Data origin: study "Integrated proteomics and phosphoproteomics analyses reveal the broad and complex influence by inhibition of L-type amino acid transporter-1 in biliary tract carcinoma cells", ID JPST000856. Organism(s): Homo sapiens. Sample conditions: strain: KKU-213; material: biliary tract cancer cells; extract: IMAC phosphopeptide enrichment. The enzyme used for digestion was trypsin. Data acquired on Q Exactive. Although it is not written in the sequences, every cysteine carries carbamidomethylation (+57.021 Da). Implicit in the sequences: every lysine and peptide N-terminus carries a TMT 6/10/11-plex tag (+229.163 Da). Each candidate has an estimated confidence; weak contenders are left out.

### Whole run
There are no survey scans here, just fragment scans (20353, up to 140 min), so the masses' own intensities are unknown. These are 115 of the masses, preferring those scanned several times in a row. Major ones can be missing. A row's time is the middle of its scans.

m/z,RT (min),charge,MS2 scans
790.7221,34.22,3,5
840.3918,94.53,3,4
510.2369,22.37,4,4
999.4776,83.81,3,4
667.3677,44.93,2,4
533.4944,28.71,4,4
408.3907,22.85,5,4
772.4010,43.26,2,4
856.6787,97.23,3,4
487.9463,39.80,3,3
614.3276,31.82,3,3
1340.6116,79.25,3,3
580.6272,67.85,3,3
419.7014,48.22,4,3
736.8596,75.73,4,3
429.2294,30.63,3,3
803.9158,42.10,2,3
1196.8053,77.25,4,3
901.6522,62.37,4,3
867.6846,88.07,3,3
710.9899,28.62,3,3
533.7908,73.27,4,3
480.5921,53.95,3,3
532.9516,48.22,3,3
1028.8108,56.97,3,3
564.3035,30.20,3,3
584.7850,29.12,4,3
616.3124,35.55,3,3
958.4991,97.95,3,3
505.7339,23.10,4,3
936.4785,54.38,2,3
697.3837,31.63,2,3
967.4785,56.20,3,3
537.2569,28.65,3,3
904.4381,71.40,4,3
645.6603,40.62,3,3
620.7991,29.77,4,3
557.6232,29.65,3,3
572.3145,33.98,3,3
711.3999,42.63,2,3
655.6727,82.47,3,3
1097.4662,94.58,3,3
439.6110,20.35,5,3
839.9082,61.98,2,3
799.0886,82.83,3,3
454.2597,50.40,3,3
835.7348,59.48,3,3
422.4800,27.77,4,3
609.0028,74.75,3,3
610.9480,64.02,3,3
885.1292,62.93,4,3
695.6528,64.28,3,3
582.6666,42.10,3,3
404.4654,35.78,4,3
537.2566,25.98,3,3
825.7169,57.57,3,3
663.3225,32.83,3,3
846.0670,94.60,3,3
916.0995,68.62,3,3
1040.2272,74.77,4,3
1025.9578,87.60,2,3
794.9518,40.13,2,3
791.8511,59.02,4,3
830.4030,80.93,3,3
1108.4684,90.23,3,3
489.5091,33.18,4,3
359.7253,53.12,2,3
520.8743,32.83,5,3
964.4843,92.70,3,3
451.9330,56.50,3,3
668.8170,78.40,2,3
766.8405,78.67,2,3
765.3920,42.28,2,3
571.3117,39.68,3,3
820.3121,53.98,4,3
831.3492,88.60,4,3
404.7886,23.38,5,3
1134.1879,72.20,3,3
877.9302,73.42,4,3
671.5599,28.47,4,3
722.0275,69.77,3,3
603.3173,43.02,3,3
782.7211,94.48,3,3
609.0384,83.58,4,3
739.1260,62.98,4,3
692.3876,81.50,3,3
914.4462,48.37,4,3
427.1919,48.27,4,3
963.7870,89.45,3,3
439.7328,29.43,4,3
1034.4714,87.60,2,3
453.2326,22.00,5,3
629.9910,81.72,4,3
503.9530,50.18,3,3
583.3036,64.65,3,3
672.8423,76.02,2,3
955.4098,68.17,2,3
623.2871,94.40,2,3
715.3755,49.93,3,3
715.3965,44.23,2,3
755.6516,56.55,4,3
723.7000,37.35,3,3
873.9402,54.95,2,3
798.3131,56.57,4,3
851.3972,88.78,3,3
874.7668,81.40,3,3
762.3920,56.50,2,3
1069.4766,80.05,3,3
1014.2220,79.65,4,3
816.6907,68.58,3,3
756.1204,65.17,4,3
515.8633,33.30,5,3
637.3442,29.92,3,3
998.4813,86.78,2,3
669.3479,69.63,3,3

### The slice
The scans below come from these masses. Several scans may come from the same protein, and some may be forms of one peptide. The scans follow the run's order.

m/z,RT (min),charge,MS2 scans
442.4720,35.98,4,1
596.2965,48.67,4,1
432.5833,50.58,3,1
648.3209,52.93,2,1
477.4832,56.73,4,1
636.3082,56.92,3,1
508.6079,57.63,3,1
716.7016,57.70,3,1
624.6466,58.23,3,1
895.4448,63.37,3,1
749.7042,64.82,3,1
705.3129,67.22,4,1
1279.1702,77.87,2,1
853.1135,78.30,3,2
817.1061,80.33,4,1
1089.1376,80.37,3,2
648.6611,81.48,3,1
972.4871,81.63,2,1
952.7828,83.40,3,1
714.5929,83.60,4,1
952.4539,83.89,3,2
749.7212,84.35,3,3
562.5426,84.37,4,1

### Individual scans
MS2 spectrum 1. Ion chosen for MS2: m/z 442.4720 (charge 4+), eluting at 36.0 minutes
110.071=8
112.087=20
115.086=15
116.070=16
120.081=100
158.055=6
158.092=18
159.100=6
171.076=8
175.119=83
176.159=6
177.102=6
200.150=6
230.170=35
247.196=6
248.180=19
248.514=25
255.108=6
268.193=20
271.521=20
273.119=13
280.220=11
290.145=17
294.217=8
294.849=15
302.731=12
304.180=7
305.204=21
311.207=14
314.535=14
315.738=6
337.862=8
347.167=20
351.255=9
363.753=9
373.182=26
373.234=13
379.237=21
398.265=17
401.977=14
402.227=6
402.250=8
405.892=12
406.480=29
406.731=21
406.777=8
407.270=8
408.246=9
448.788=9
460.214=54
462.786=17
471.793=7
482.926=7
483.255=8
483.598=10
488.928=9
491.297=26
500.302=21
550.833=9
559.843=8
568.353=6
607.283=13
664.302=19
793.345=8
Interpretation: KRS[+79.9663]EGFSM[+15.9949]DR
Confidence: 80%
Competing matches: KRSEGFS[+79.9663]M[+15.9949]DR, probability 10%
Localization is not certain.
Annotated peaks (best match): imm R-NH3 (112.087), imm F (120.081), y1-NH3 (158.092), y1 (175.119), whole tag (230.170), b2(3+) (248.514), y2-NH3 (273.119), y2 (290.145), b1(2+) (294.217), b3(3+) (304.180), b2-NH3(2+) (363.753), y3-CH4SO (373.182), b3-H3PO4(2+) (406.777), y4-CH4SO (460.214), y5-CH4SO (607.283), y6-CH4SO (664.302), y7-CH4SO (793.345)

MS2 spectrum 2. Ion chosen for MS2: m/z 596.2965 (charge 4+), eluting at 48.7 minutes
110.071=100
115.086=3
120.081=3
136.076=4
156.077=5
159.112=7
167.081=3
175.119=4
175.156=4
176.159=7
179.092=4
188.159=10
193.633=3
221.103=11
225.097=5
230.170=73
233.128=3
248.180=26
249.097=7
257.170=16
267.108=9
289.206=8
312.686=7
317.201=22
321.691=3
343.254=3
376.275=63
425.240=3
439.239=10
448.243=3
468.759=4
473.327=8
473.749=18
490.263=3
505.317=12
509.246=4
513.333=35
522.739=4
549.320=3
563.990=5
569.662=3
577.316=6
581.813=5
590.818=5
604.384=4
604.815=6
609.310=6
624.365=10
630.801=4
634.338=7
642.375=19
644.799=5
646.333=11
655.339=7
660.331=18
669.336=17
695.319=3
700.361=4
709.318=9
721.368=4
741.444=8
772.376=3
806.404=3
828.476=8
Interpretation: SPYGSRS[+79.9663]PFEHSVEHK
Confidence: 99%
Annotated peaks: imm H (110.071), imm F (120.081), imm Y (136.076), HS internal (225.097), whole tag (230.170), EH-H2O internal (249.097), y2(2+) (257.170), EH internal (267.108), a1 (289.206), y3-H2O(2+) (312.686), b1 (317.201), y3(2+) (321.691), y1 (376.275), b6(2+) (439.239), b7-H3PO4(2+) (473.749), y2 (513.333), b7(2+) (522.739), a3 (549.320), b3 (577.316), y3-H2O (624.365), b4 (634.338), y3 (642.375), b9(2+) (644.799), b10-H3PO4(2+) (660.331), b10(2+) (709.318), b5 (721.368), y4 (741.444), b12-H3PO4(2+) (772.376), y5 (828.476)

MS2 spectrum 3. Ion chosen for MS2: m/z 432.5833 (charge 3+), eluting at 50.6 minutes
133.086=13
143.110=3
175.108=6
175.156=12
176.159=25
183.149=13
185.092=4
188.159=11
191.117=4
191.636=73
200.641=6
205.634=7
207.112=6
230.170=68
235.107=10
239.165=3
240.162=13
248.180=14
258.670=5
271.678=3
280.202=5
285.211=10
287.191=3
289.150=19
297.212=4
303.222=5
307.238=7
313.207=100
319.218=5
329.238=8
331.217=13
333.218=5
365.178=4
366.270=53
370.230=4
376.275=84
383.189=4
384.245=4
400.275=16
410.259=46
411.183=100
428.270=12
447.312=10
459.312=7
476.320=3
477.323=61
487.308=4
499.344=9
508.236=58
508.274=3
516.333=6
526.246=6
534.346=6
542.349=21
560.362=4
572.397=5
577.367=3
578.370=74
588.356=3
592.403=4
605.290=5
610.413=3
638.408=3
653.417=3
Interpretation: T[+79.9663]PPITTK
Confidence: 98%
Annotated peaks: whole tag (230.170), y2(2+) (239.165), y1 (376.275), a1 (383.189), b2-H3PO4 (410.259), b1 (411.183), y2-H2O (459.312), y2 (477.323), b2 (508.236), y3-H2O (560.362), y3 (578.370), b3 (605.290)

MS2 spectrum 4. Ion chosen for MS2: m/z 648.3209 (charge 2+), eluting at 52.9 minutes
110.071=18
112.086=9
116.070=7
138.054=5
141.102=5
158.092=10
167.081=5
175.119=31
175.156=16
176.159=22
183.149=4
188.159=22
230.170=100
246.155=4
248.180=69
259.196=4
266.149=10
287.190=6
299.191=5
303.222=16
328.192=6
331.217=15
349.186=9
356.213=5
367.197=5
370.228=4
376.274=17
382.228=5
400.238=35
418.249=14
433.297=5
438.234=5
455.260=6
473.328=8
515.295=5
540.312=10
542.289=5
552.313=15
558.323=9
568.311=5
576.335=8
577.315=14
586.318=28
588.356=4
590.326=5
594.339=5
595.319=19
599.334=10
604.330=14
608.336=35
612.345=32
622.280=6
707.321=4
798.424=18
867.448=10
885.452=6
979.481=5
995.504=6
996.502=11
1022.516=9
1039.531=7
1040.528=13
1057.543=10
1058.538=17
Interpretation: TS[+79.9663]WPPATAR
Confidence: 95%
Annotated peaks: imm R-NH3 (112.086), y1-NH3 (158.092), y1 (175.119), whole tag (230.170), y2 (246.155), PPA internal (266.149), a1 (303.222), b1 (331.217), PPAT internal (367.197), b2-H3PO4 (400.238), PPATA internal (438.234), y5 (515.295), b3-H3PO4 (586.318), y6-H2O (594.339), y6-NH3 (595.319), prec-H3PO4(2+) (599.334), y6 (612.345), y7 (798.424), y8-H3PO4 (867.448)

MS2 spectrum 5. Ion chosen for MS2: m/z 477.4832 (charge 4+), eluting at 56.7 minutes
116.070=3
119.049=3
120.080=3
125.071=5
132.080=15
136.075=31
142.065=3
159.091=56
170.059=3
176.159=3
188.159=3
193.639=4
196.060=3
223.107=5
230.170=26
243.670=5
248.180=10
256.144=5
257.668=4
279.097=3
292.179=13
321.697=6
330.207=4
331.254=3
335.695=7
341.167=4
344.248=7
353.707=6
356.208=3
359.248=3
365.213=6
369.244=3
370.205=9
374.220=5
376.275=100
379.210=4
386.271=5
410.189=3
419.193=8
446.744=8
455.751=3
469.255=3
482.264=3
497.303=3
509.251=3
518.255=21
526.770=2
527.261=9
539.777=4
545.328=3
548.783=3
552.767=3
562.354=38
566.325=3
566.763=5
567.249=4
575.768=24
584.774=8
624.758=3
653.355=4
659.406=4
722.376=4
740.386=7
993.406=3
Interpretation: RQS[+79.9663]SSYDDPWK
Confidence: 98%
Annotated peaks: imm Y (136.075), imm W (159.091), b1(2+) (193.639), whole tag (230.170), b2(2+) (257.668), YD internal (279.097), b3-H3PO4(2+) (292.179), y3-NH3(2+) (321.697), y3(2+) (330.207), b4-H3PO4(2+) (335.695), b3(2+) (341.167), y1-NH3 (359.248), y1 (376.275), b5-H3PO4(2+) (379.210), b1 (386.271), b5-H2O(2+) (419.193), b2-NH3 (497.303), b7-H3PO4(2+) (518.255), y6(2+) (526.770), y2-NH3 (545.328), y2 (562.354), b7(2+) (567.249), b8-H3PO4(2+) (575.768), b8(2+) (624.758), y3 (659.406)

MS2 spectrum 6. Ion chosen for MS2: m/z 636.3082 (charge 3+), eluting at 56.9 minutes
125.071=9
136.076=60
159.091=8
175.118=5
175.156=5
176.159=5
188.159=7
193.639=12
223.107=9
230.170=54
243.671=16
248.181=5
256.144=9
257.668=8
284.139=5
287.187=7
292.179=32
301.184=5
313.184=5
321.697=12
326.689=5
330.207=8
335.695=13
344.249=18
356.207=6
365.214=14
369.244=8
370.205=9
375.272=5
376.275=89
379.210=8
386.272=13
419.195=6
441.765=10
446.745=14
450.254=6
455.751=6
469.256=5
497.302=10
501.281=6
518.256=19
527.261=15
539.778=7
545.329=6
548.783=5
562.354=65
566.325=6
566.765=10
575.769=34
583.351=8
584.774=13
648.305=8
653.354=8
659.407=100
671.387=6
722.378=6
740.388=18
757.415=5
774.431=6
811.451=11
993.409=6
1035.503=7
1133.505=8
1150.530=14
Same neutral mass as scan 5, in a different charge state and at about the same time. Shared peaks include that scan's b1, b1(2+), b2(2+), y1, y2, y3 and y3(2+).
Interpretation: RQS[+79.9663]SSYDDPWK
Confidence: 75%
Competing matches: RQSS[+79.9663]SYDDPWK, probability 25%
Localization is not certain.
Annotated peaks (best match): imm Y (136.076), imm W (159.091), b1(2+) (193.639), whole tag (230.170), PW-CO internal (256.144), b2(2+) (257.668), PW internal (284.139), b3-H3PO4(2+) (292.179), y3-NH3(2+) (321.697), y3(2+) (330.207), b4-H3PO4(2+) (335.695), y1 (376.275), b5-H3PO4(2+) (379.210), b1 (386.272), b5-H2O(2+) (419.195), b2-NH3 (497.302), b7-H3PO4(2+) (518.256), y2-NH3 (545.329), y2 (562.354), b8-H3PO4(2+) (575.769), b3-H3PO4 (583.351), y9-H3PO4(2+) (648.305), y3 (659.407), b5-H3PO4 (757.415), y4 (774.431), b7-H3PO4 (1035.503), b8-H3PO4 (1150.530)

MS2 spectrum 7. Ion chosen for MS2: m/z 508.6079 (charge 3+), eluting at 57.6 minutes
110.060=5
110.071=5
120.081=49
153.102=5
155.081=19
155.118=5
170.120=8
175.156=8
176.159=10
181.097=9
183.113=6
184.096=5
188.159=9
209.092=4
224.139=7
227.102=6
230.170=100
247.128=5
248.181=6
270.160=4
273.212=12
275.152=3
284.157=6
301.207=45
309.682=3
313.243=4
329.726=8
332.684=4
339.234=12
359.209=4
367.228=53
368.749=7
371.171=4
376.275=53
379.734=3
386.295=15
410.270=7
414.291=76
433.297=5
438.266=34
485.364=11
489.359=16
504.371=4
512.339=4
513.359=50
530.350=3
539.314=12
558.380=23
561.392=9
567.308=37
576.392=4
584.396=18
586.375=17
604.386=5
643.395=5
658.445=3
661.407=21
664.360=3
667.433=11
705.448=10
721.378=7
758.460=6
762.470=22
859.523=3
Interpretation: HAEPGFS[+79.9663]LK
Confidence: 99%
Annotated peaks: imm H (110.071), imm F (120.081), whole tag (230.170), b3-H2O(2+) (275.152), b3(2+) (284.157), b4(2+) (332.684), a1 (339.234), b1 (367.228), y1 (376.275), a2 (410.270), b2 (438.266), y2 (489.359), a3 (539.314), y3-H3PO4 (558.380), b3 (567.308), b4 (664.360), y4-H3PO4 (705.448), b5 (721.378), y5-H3PO4 (762.470), y6-H3PO4 (859.523)

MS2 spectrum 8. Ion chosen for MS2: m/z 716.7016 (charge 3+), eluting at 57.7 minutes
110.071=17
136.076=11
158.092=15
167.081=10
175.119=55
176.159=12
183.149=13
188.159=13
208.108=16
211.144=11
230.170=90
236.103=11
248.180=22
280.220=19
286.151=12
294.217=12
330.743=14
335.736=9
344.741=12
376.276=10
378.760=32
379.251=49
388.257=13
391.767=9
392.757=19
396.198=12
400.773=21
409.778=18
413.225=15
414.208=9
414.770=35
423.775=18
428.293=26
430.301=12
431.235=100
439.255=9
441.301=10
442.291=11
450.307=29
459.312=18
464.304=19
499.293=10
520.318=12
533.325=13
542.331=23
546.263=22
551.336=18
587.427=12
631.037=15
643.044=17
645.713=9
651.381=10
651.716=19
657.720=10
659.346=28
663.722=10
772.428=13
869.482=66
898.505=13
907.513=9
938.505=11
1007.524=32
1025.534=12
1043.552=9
Interpretation: KTS[+79.9663]AVSS[+79.9663]PLLDQQR
Confidence: 75%
Competing matches: KT[+79.9663]SAVSS[+79.9663]PLLDQQR, probability 20%
Localization is not certain.
Annotated peaks (best match): y1-NH3 (158.092), y1 (175.119), whole tag (230.170), y2-NH3 (286.151), b1(2+) (294.217), b2-H2O(2+) (335.736), b2(2+) (344.741), b3-H3PO4(2+) (379.251), y3-H2O (413.225), y3-NH3 (414.208), b4-H3PO4(2+) (414.770), y3 (431.235), PLLD internal (439.255), b5-H3PO4(2+) (464.304), y4 (546.263), b1 (587.427), y5 (659.346), y6 (772.428), y7 (869.482), y8-H3PO4 (938.505), y9-H3PO4 (1025.534)

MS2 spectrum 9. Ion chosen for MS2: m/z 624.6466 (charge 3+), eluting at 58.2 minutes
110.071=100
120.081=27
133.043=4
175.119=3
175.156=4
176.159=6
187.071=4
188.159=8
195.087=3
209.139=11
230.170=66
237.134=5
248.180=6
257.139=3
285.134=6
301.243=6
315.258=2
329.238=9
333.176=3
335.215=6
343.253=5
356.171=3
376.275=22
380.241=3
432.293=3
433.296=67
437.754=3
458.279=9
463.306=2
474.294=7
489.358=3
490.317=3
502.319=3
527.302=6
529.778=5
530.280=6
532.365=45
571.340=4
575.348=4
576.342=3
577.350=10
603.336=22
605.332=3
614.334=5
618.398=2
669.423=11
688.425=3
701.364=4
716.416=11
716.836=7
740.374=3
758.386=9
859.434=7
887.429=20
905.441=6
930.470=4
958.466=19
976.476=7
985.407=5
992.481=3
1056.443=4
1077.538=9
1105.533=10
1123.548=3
Interpretation: VES[+79.9663]SSGEAFHVGK
Confidence: 75%
Competing matches: VESS[+79.9663]SGEAFHVGK, probability 15%; VESSS[+79.9663]GEAFHVGK, probability 5%
Localization is not certain.
Annotated peaks (best match): imm H (110.071), imm F (120.081), GE internal (187.071), HV-CO internal (209.139), whole tag (230.170), HV internal (237.134), FH-CO internal (257.139), FH internal (285.134), a1 (301.243), b1 (329.238), y4(2+) (335.215), AFH internal (356.171), y1 (376.275), y2 (433.296), b2 (458.279), b3-H3PO4 (527.302), y3 (532.365), b4-H3PO4 (614.334), y4 (669.423), b5-H3PO4 (701.364), b6-H3PO4 (758.386), b7-H3PO4 (887.429), b8-H3PO4 (958.466), b7 (985.407), b8 (1056.443), b9-H3PO4 (1105.533)

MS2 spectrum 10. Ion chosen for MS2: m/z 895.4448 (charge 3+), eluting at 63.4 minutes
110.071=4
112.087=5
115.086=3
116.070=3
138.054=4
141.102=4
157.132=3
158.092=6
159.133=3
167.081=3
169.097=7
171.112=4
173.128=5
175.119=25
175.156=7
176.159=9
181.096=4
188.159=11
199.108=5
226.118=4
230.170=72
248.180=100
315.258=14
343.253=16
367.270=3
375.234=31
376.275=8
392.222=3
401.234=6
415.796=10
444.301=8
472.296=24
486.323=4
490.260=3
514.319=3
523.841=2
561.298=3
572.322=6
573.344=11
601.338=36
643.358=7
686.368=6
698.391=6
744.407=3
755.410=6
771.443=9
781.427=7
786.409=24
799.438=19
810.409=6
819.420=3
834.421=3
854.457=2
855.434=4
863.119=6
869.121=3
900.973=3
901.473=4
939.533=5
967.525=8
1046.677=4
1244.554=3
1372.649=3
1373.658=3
Interpretation: GNIETT[+79.9663]SEDGQVFS[+79.9663]PKK
Confidence: 55%
Competing matches: GNIETTS[+79.9663]EDGQVFS[+79.9663]PKK, probability 30%
Localization is not certain.
Annotated peaks (best match): whole tag (230.170), y2(2+) (367.270), y1 (376.275), b2 (401.234), y3(2+) (415.796), a3 (486.323), b3 (514.319), y5-H3PO4(2+) (523.841), b4 (643.358), b5 (744.407), y5-H3PO4 (1046.677)

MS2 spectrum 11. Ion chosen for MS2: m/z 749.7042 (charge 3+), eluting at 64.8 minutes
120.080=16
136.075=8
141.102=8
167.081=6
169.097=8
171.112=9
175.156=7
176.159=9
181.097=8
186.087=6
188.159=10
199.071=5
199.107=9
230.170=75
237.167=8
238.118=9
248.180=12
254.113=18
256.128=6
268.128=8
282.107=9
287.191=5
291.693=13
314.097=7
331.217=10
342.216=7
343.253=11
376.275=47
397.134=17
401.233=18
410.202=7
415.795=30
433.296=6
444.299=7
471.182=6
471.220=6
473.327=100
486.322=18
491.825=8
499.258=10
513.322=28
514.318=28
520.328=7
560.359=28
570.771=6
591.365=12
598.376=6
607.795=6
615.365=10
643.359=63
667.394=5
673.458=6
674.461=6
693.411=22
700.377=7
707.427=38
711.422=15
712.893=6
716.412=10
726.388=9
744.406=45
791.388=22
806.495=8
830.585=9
Interpretation: GNIETTS[+79.9663]EDGQVFSPK
Confidence: 65%
Competing matches: GNIETT[+79.9663]SEDGQVFSPK, probability 35%
Localization is not certain.
Annotated peaks (best match): imm F (120.080), GQ internal (186.087), whole tag (230.170), y2(2+) (237.167), b1 (287.191), y1 (376.275), b2 (401.233), y2 (473.327), a3 (486.322), b3 (514.318), y3 (560.359), a4 (615.365), b4 (643.359), y4 (707.427), a5 (716.412), b5 (744.406), y5 (806.495)

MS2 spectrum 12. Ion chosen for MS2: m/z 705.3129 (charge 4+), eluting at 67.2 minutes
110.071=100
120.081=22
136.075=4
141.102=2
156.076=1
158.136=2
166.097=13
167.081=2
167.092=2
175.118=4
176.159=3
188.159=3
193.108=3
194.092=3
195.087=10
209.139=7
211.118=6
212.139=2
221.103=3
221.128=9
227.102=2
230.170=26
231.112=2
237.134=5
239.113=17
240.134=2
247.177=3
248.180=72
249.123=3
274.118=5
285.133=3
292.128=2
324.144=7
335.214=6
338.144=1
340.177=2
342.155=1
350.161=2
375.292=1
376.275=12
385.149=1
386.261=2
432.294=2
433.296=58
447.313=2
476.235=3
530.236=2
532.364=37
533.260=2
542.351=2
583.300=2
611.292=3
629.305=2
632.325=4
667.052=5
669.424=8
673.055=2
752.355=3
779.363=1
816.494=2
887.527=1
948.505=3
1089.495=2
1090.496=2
Interpretation: HT[+79.9663]FS[+79.9663]GVAS[+79.9663]VESSSGEAFHVGK
Confidence: 5%
Competing matches: HTFS[+79.9663]GVAS[+79.9663]VES[+79.9663]SSGEAFHVGK, probability 5%; HTFSGVAS[+79.9663]VES[+79.9663]S[+79.9663]SGEAFHVGK, probability 5%; HT[+79.9663]FS[+79.9663]GVASVES[+79.9663]SSGEAFHVGK, probability 5%
Localization is not certain.
Annotated peaks (best match): imm H (110.071), imm F (120.081), HV-CO internal (209.139), whole tag (230.170), HV internal (237.134), FH internal (285.133), y4(2+) (335.214), y1 (376.275), y2 (433.296), b2-H2O (530.236), y3 (532.364), y4 (669.424), y5 (816.494), y6 (887.527)

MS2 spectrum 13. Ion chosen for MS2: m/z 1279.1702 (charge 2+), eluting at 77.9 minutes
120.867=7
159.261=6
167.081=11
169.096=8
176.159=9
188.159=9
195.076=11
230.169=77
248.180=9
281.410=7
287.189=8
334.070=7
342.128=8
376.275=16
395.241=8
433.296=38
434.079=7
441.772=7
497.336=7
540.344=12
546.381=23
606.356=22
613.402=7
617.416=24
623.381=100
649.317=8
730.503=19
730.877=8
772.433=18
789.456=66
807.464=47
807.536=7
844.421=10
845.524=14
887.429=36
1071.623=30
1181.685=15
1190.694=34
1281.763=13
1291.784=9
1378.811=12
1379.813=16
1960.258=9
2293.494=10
Interpretation: GPRT[+79.9663]PS[+79.9663]PPPPIPEDIALGK
Confidence: 99%
Annotated peaks: whole tag (230.169), b1 (287.189), PED internal (342.128), y1 (376.275), y2 (433.296), b3 (540.344), y3 (546.381), y4 (617.416), b4-H3PO4 (623.381), PPIPED internal (649.317), y5 (730.503), y6 (845.524), b6-H3PO4 (887.429), y8 (1071.623), y10 (1281.763), y11 (1378.811), y11 13C (1379.813)

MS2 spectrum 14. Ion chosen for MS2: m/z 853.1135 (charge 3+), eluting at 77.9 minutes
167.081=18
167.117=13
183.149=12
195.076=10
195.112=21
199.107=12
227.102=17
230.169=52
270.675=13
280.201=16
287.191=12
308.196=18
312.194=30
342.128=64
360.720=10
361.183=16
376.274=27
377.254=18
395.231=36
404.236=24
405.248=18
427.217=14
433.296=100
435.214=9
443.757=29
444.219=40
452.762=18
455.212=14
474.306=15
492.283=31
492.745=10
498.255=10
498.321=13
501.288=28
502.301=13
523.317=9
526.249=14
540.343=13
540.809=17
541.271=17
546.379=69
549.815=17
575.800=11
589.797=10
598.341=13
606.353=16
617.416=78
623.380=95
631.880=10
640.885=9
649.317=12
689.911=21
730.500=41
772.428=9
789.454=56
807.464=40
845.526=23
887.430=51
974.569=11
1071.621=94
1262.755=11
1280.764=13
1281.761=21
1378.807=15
Same neutral mass as scan 13, at another charge and at about the same time. Recurring here: that scan's y2, y3, y4, y5, y6, y8, y10 and y11.
Interpretation: GPRT[+79.9663]PS[+79.9663]PPPPIPEDIALGK
Confidence: 99%
Annotated peaks: PP-CO internal (167.117), PP internal (195.112), PE-CO internal (199.107), PE internal (227.102), whole tag (230.169), b3(2+) (270.675), b1 (287.191), PPI internal (308.196), b4-H3PO4(2+) (312.194), PED internal (342.128), b5-H3PO4(2+) (360.720), b4(2+) (361.183), y1 (376.274), PPPI internal (405.248), y2 (433.296), b6-H3PO4(2+) (444.219), IPED internal (455.212), b7-H3PO4(2+) (492.745), PPPPI internal (502.301), b3-NH3 (523.317), PEDIA internal (526.249), b3 (540.343), b8-H3PO4(2+) (541.271), y3 (546.379), b9-H3PO4(2+) (589.797), y4 (617.416), b4-H3PO4 (623.380), PPIPED internal (649.317), y11(2+) (689.911), y5 (730.500), y6 (845.526), b6-H3PO4 (887.430), y7 (974.569), y8 (1071.621), y10 (1281.761), y11 (1378.807)

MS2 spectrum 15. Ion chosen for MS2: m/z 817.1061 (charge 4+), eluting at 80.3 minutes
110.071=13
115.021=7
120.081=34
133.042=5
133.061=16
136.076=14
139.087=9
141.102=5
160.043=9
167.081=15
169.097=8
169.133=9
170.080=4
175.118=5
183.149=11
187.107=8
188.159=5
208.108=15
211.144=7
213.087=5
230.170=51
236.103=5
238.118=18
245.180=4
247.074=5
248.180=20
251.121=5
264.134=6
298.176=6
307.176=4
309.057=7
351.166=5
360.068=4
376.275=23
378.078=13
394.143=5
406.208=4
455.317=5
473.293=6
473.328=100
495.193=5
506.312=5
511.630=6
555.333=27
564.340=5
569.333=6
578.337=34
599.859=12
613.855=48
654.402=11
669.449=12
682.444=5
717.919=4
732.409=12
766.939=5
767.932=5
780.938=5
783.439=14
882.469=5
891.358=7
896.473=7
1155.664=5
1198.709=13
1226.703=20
Interpretation: RLLSPAGSSGAPAS[+79.9663]PACSS[+79.9663]PPSSEFMDVN
Confidence: 50%
Competing matches: RLLSPAGSSGAPAS[+79.9663]PACSSPPS[+79.9663]SEFMDVN, probability 15%; RLLSPAGSSGAPAS[+79.9663]PACSSPPSS[+79.9663]EFMDVN, probability 15%; RLLSPAGSSGAPAS[+79.9663]PACS[+79.9663]SPPSSEFMDVN, probability 10%
Localization is not certain.
Annotated peaks (best match): imm F (120.081), imm C(cam) (133.042), y1 (133.061), whole tag (230.170), LSP internal (298.176), FMD internal (394.143), SEFM internal (495.193), b8(2+) (506.312), b10-H2O(2+) (569.333), b10(2+) (578.337), b11(2+) (613.855), b4-NH3 (682.444), b14-H3PO4(2+) (732.409), b15-H3PO4(2+) (780.938), b17-H3PO4(2+) (896.473), b10 (1155.664), a11 (1198.709), b11 (1226.703)

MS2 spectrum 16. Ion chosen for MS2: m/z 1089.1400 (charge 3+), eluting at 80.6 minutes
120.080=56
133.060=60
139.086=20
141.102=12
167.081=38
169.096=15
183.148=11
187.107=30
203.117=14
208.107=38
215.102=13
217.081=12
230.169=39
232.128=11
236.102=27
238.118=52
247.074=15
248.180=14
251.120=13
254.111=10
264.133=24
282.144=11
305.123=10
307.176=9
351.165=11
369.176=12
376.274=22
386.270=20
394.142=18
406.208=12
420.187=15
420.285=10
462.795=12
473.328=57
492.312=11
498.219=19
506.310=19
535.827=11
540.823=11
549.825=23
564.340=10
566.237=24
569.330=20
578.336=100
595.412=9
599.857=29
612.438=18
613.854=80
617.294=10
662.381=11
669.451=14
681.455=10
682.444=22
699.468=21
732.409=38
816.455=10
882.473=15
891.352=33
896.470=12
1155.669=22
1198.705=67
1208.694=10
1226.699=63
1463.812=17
Interpretation: RLLSPAGSSGAPAS[+79.9663]PACSS[+79.9663]PPSSEFMDVN
Confidence: 50%
Competing matches: RLLSPAGSSGAPAS[+79.9663]PACSSPPSS[+79.9663]EFMDVN, probability 20%; RLLSPAGSSGAPAS[+79.9663]PACSSPPS[+79.9663]SEFMDVN, probability 20%; RLLSPAGSSGAPAS[+79.9663]PACS[+79.9663]SPPSSEFMDVN, probability 5%
Localization is not certain.
Annotated peaks (best match): imm F (120.080), y1 (133.060), PA-CO internal (141.102), PA internal (169.096), y2-NH3 (215.102), SE internal (217.081), whole tag (230.169), y2 (232.128), MD internal (247.074), PPS-H2O internal (264.133), PPS internal (282.144), PPSS internal (369.176), b1 (386.270), FMD internal (394.142), b7(2+) (462.795), PPSSE internal (498.219), b8(2+) (506.310), b9-H2O(2+) (540.823), b9(2+) (549.825), b10-H2O(2+) (569.330), b10(2+) (578.336), b3-NH3 (595.412), b3 (612.438), b11(2+) (613.854), b12(2+) (662.381), b4-H2O (681.455), b4-NH3 (682.444), b4 (699.468), b14-H3PO4(2+) (732.409), b16-H3PO4(2+) (816.455), b17-H3PO4(2+) (896.470), b10 (1155.669), a11 (1198.705), b11-H2O (1208.694), b11 (1226.699), b14-H3PO4 (1463.812)

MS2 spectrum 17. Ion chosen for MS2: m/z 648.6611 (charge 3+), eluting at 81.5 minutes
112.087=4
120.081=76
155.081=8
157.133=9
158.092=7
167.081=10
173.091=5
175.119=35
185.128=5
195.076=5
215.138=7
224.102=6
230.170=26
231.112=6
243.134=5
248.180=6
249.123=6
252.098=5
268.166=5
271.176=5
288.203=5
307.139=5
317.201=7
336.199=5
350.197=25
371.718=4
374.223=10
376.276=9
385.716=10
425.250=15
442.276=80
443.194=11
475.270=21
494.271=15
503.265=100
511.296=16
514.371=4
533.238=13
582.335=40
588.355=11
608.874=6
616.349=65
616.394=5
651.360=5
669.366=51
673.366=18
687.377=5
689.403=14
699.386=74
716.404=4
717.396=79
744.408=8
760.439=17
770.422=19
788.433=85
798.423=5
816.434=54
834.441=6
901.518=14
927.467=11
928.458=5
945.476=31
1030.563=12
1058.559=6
Interpretation: SGELTALEFSAS[+79.9663]PGLR
Confidence: 99%
Annotated peaks: imm R-NH3 (112.087), imm F (120.081), PG internal (155.081), AL-CO internal (157.133), y1-NH3 (158.092), TA internal (173.091), y1 (175.119), AL internal (185.128), LT internal (215.138), whole tag (230.170), EL internal (243.134), PGL internal (268.166), y2-NH3 (271.176), y2 (288.203), b1 (317.201), b2 (374.223), y4-NH3 (425.250), y4 (442.276), a3 (475.270), b3 (503.265), y5-H3PO4 (511.296), y6-H3PO4 (582.335), a4 (588.355), b4 (616.349), y7-H3PO4 (669.366), a5 (689.403), b5-H2O (699.386), b5 (717.396), a6 (760.439), b6-H2O (770.422), b6 (788.433), y8-H3PO4 (816.434), b7 (901.518), y9-H3PO4 (945.476), b8 (1030.563), y10-H3PO4 (1058.559)

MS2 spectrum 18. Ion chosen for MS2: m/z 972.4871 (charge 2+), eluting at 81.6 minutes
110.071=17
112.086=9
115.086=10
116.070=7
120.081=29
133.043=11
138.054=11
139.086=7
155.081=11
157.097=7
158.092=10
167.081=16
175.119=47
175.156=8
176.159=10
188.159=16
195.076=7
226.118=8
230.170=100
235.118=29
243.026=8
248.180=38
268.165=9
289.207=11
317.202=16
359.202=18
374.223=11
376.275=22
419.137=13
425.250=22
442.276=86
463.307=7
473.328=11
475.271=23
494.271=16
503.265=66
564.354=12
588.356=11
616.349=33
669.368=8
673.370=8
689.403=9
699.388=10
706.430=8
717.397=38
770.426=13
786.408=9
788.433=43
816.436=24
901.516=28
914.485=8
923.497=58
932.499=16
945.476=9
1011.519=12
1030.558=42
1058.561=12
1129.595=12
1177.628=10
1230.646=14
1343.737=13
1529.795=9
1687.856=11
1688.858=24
Same neutral mass as scan 17, in a different charge state and at about the same time. Recurring here: that scan's b3, b4, b5, b6, b7, b8, y1 and y4.
Interpretation: SGELTALEFSAS[+79.9663]PGLR
Confidence: 85%
Competing matches: SGELTALEFS[+79.9663]ASPGLR, probability 10%
Localization is not certain.
Annotated peaks (best match): imm R-NH3 (112.086), imm F (120.081), PG internal (155.081), y1-NH3 (158.092), y1 (175.119), whole tag (230.170), PGL internal (268.165), a1 (289.207), b1 (317.202), b2 (374.223), y4-NH3 (425.250), y4 (442.276), a3 (475.271), b3 (503.265), a4 (588.356), b4 (616.349), y7-H3PO4 (669.368), a5 (689.403), b5-H2O (699.388), b5 (717.397), b6-H2O (770.426), b6 (788.433), y8-H3PO4 (816.436), b7 (901.516), prec-H3PO4(2+) (923.497), y9-H3PO4 (945.476), b8 (1030.558), y10-H3PO4 (1058.561), y11-H3PO4 (1129.595), b9 (1177.628), y12-H3PO4 (1230.646), y13-H3PO4 (1343.737), y15-H3PO4 (1529.795)

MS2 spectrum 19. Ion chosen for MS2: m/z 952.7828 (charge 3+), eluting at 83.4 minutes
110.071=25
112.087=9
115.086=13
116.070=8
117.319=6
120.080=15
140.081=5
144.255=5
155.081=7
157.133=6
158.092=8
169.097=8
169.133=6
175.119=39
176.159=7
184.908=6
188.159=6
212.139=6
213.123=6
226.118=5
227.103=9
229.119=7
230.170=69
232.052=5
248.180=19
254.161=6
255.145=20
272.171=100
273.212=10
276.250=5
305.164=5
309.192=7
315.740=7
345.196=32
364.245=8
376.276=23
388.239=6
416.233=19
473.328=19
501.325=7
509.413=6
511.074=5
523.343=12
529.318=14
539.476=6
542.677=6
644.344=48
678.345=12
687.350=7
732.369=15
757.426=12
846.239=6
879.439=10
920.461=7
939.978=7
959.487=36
Interpretation: DALDLSDINSEPPRGS[+79.9663]FPSFEPR selected as M+1
Confidence: 50%
Competing matches: DALDLSDINS[+79.9663]EPPRGSFPSFEPR selected as M+1, probability 40%
Localization is not certain.
Annotated peaks (best match): imm R-NH3 (112.087), imm F (120.080), y1-NH3 (158.092), y1 (175.119), EP internal (227.103), LD internal (229.119), whole tag (230.170), y2-H2O (254.161), y2-NH3 (255.145), y2 (272.171), b1 (345.196), a2 (388.239), b2 (416.233), a3 (501.325), b3 (529.318), b4 (644.344), y12-H3PO4(2+) (678.345), y6 (732.369), b5 (757.426), y7 (879.439), b16-H3PO4(2+) (939.978), b7 (959.487)

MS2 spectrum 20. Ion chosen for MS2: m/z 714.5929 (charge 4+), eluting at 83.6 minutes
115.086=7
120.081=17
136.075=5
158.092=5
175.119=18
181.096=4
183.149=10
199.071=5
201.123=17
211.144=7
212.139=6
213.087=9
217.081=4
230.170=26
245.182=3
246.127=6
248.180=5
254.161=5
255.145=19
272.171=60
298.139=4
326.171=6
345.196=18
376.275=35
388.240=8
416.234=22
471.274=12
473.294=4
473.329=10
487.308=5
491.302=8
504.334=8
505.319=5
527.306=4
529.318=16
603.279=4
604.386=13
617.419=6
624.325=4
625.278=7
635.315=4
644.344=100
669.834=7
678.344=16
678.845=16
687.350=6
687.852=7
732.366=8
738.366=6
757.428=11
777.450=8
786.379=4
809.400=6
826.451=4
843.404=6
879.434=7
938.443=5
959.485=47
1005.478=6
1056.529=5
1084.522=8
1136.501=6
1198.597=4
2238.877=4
Interpretation: DALDLSDINSEPPRGS[+79.9663]FPSFEPR
Confidence: 85%
Competing matches: DALDLSDINS[+79.9663]EPPRGSFPSFEPR, probability 10%
Localization is not certain.
Annotated peaks (best match): imm F (120.081), y1-NH3 (158.092), y1 (175.119), SE-H2O internal (199.071), LS internal (201.123), SE internal (217.081), whole tag (230.170), y2-H2O (254.161), y2-NH3 (255.145), y2 (272.171), b1 (345.196), a2 (388.240), b2 (416.234), b3 (529.318), y5 (635.315), b4 (644.344), y12-H3PO4(2+) (678.344), y12-H3PO4(2+) 13C (678.845), y6 (732.366), b5 (757.428), y14-H3PO4(2+) (786.379), b6-H2O (826.451), y15-H3PO4(2+) (843.404), y7 (879.434), b7 (959.485), y9-H3PO4 (1005.478)

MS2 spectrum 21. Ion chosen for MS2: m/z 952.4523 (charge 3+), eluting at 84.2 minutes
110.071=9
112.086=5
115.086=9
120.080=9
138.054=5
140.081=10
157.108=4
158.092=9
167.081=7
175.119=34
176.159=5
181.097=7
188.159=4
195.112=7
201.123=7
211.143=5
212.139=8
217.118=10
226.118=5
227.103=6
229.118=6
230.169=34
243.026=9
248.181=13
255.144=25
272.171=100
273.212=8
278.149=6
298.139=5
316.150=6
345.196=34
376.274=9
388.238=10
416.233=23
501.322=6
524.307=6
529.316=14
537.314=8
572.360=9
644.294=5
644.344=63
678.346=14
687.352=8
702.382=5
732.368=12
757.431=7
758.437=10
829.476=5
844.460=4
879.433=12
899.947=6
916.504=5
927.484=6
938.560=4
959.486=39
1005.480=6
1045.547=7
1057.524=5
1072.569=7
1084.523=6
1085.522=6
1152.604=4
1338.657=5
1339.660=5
Same neutral mass as scan 20, at another charge. Shared peaks include that scan's b3, b4, b5, b7, y1, y2, y6 and y7.
Interpretation: DALDLSDINSEPPRGS[+79.9663]FPSFEPR
Confidence: 95%
Competing matches: DALDLSDINS[+79.9663]EPPRGSFPSFEPR, probability 5%
Localization is not certain.
Annotated peaks (best match): imm R-NH3 (112.086), imm F (120.080), y1-H2O (157.108), y1-NH3 (158.092), y1 (175.119), PP internal (195.112), LS internal (201.123), EP internal (227.103), LD internal (229.118), whole tag (230.169), y2-NH3 (255.144), y2 (272.171), DLS-H2O internal (298.139), DLS internal (316.150), b1 (345.196), a2 (388.238), b2 (416.233), a3 (501.322), b3 (529.316), b4 (644.344), y12-H3PO4(2+) (678.346), y6 (732.368), b5 (757.431), b6 (844.460), y7 (879.433), y16-H3PO4(2+) (899.947), b7 (959.486), y9-H3PO4 (1005.480), y19-H3PO4(2+) (1057.524), b8 (1072.569)

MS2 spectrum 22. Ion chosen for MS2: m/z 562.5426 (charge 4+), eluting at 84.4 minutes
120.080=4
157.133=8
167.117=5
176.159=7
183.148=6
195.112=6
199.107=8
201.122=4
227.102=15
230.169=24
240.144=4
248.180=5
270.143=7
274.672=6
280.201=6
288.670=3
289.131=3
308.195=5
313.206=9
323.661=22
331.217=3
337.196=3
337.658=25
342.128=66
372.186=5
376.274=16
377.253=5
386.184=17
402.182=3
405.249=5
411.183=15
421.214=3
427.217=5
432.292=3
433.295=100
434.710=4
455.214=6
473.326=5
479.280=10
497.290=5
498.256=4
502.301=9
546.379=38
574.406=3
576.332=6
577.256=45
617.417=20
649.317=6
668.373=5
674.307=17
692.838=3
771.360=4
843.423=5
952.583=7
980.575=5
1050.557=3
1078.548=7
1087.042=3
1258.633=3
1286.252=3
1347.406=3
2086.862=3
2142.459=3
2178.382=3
Against scan 14, this peptide measures about 310.18 Da lighter. The peaks in common include that scan's y1, y2, y3 and y4.
Interpretation: T[+79.9663]PS[+79.9663]PPPPIPEDIALGK
Confidence: 99%
Annotated peaks: PP-CO internal (167.117), PP internal (195.112), PE-CO internal (199.107), PE internal (227.102), whole tag (230.169), PPI internal (308.195), PED internal (342.128), y1 (376.274), PPPI internal (405.249), b1 (411.183), y2 (433.295), IPED internal (455.214), PPPPI internal (502.301), y3 (546.379), b3-H3PO4 (577.256), y4 (617.417), PPIPED internal (649.317), b4-H3PO4 (674.307), b5-H3PO4 (771.360), b8-H3PO4 (1078.548)

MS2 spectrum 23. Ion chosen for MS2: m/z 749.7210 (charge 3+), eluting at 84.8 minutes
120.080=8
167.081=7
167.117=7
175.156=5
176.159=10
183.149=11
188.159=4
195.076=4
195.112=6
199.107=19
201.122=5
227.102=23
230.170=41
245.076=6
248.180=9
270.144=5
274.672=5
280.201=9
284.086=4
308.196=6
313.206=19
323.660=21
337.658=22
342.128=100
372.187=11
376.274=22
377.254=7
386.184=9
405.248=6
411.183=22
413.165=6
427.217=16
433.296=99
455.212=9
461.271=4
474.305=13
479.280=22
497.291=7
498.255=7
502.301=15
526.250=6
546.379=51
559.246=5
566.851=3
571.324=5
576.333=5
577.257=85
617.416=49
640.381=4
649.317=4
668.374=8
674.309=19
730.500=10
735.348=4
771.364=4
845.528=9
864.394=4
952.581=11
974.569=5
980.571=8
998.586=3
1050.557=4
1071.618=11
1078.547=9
The same neutral mass as scan 22, at another charge and at about the same time. Recurring here: that scan's b1, y1, y2, y3 and y4.
Interpretation: T[+79.9663]PS[+79.9663]PPPPIPEDIALGK
Confidence: 99%
Annotated peaks: PP-CO internal (167.117), PP internal (195.112), PE-CO internal (199.107), PE internal (227.102), whole tag (230.170), ED internal (245.076), PPI internal (308.196), PED internal (342.128), y1 (376.274), PPPI internal (405.248), b1 (411.183), y2 (433.296), IPED internal (455.212), PPPPI internal (502.301), PEDIA internal (526.250), y3 (546.379), b3-H3PO4 (577.257), y4 (617.416), PPIPED internal (649.317), b4-H3PO4 (674.309), y5 (730.500), b5-H3PO4 (771.364), y6 (845.528), y7 (974.569), y8 (1071.618), b8-H3PO4 (1078.547)

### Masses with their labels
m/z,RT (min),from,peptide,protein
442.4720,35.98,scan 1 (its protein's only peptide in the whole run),KRS[+79.9663]EGFSM[+15.9949]DR (site uncertain),HDGFL2 (rests on one peptide)
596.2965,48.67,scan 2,SPYGSRS[+79.9663]PFEHSVEHK,CHD1
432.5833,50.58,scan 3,T[+79.9663]PPITTK,ZC3H13
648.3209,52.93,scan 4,TS[+79.9663]WPPATAR,ARHGEF5
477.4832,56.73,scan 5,RQS[+79.9663]SSYDDPWK,REPS1
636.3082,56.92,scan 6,RQS[+79.9663]SSYDDPWK (site uncertain),REPS1
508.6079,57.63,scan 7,HAEPGFS[+79.9663]LK,PKMYT1
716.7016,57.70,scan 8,KTS[+79.9663]AVSS[+79.9663]PLLDQQR (site uncertain),ZC3H13
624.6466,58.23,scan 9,VES[+79.9663]SSGEAFHVGK (site uncertain),"AHSG of Bos taurus, a contaminant"
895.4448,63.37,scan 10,GNIETT[+79.9663]SEDGQVFS[+79.9663]PKK (site uncertain),ZC3H13
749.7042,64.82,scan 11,GNIETTS[+79.9663]EDGQVFSPK (site uncertain),ZC3H13
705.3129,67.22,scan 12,HT[+79.9663]FS[+79.9663]GVAS[+79.9663]VESSSGEAFHVGK (only a guess),"AHSG of Bos taurus, a contaminant, if the peptide is right"
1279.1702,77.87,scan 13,GPRT[+79.9663]PS[+79.9663]PPPPIPEDIALGK,ZC3H13
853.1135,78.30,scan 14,GPRT[+79.9663]PS[+79.9663]PPPPIPEDIALGK,ZC3H13
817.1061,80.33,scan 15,RLLSPAGSSGAPAS[+79.9663]PACSS[+79.9663]PPSSEFMDVN (site uncertain),USP11
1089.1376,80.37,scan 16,RLLSPAGSSGAPAS[+79.9663]PACSS[+79.9663]PPSSEFMDVN (site uncertain),USP11
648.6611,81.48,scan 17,SGELTALEFSAS[+79.9663]PGLR,ARHGEF5
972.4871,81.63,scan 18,SGELTALEFSAS[+79.9663]PGLR (site uncertain),ARHGEF5
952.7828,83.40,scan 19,DALDLSDINSEPPRGS[+79.9663]FPSFEPR selected as M+1 (site uncertain),PKMYT1
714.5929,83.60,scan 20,DALDLSDINSEPPRGS[+79.9663]FPSFEPR (site uncertain),PKMYT1
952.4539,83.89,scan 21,DALDLSDINSEPPRGS[+79.9663]FPSFEPR (site uncertain),PKMYT1
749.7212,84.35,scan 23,T[+79.9663]PS[+79.9663]PPPPIPEDIALGK,ZC3H13
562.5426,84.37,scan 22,T[+79.9663]PS[+79.9663]PPPPIPEDIALGK,ZC3H13

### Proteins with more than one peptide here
- Scans 3, 8, 10, 11, 13, 14, 22 and 23: 6 peptides of Zinc finger CCCH domain-containing protein 13 (ZC3H13, Q5T200). These scans cover residues 236-249, 260-278, 980-996 and 1033-1039 of its 1668 residues.
- Scans 4, 17 and 18: 2 peptides of Rho guanine nucleotide exchange factor 5 (ARHGEF5, Q12774). These scans cover residues 896-904 and 1394-1409 of its 1597 residues.
- Scans 7, 19, 20 and 21: 2 peptides of Membrane-associated tyrosine- and threonine-specific cdc2-inhibitory kinase (PKMYT1, Q99640). These scans cover residues 34-42 and 464-486 of its 499 residues.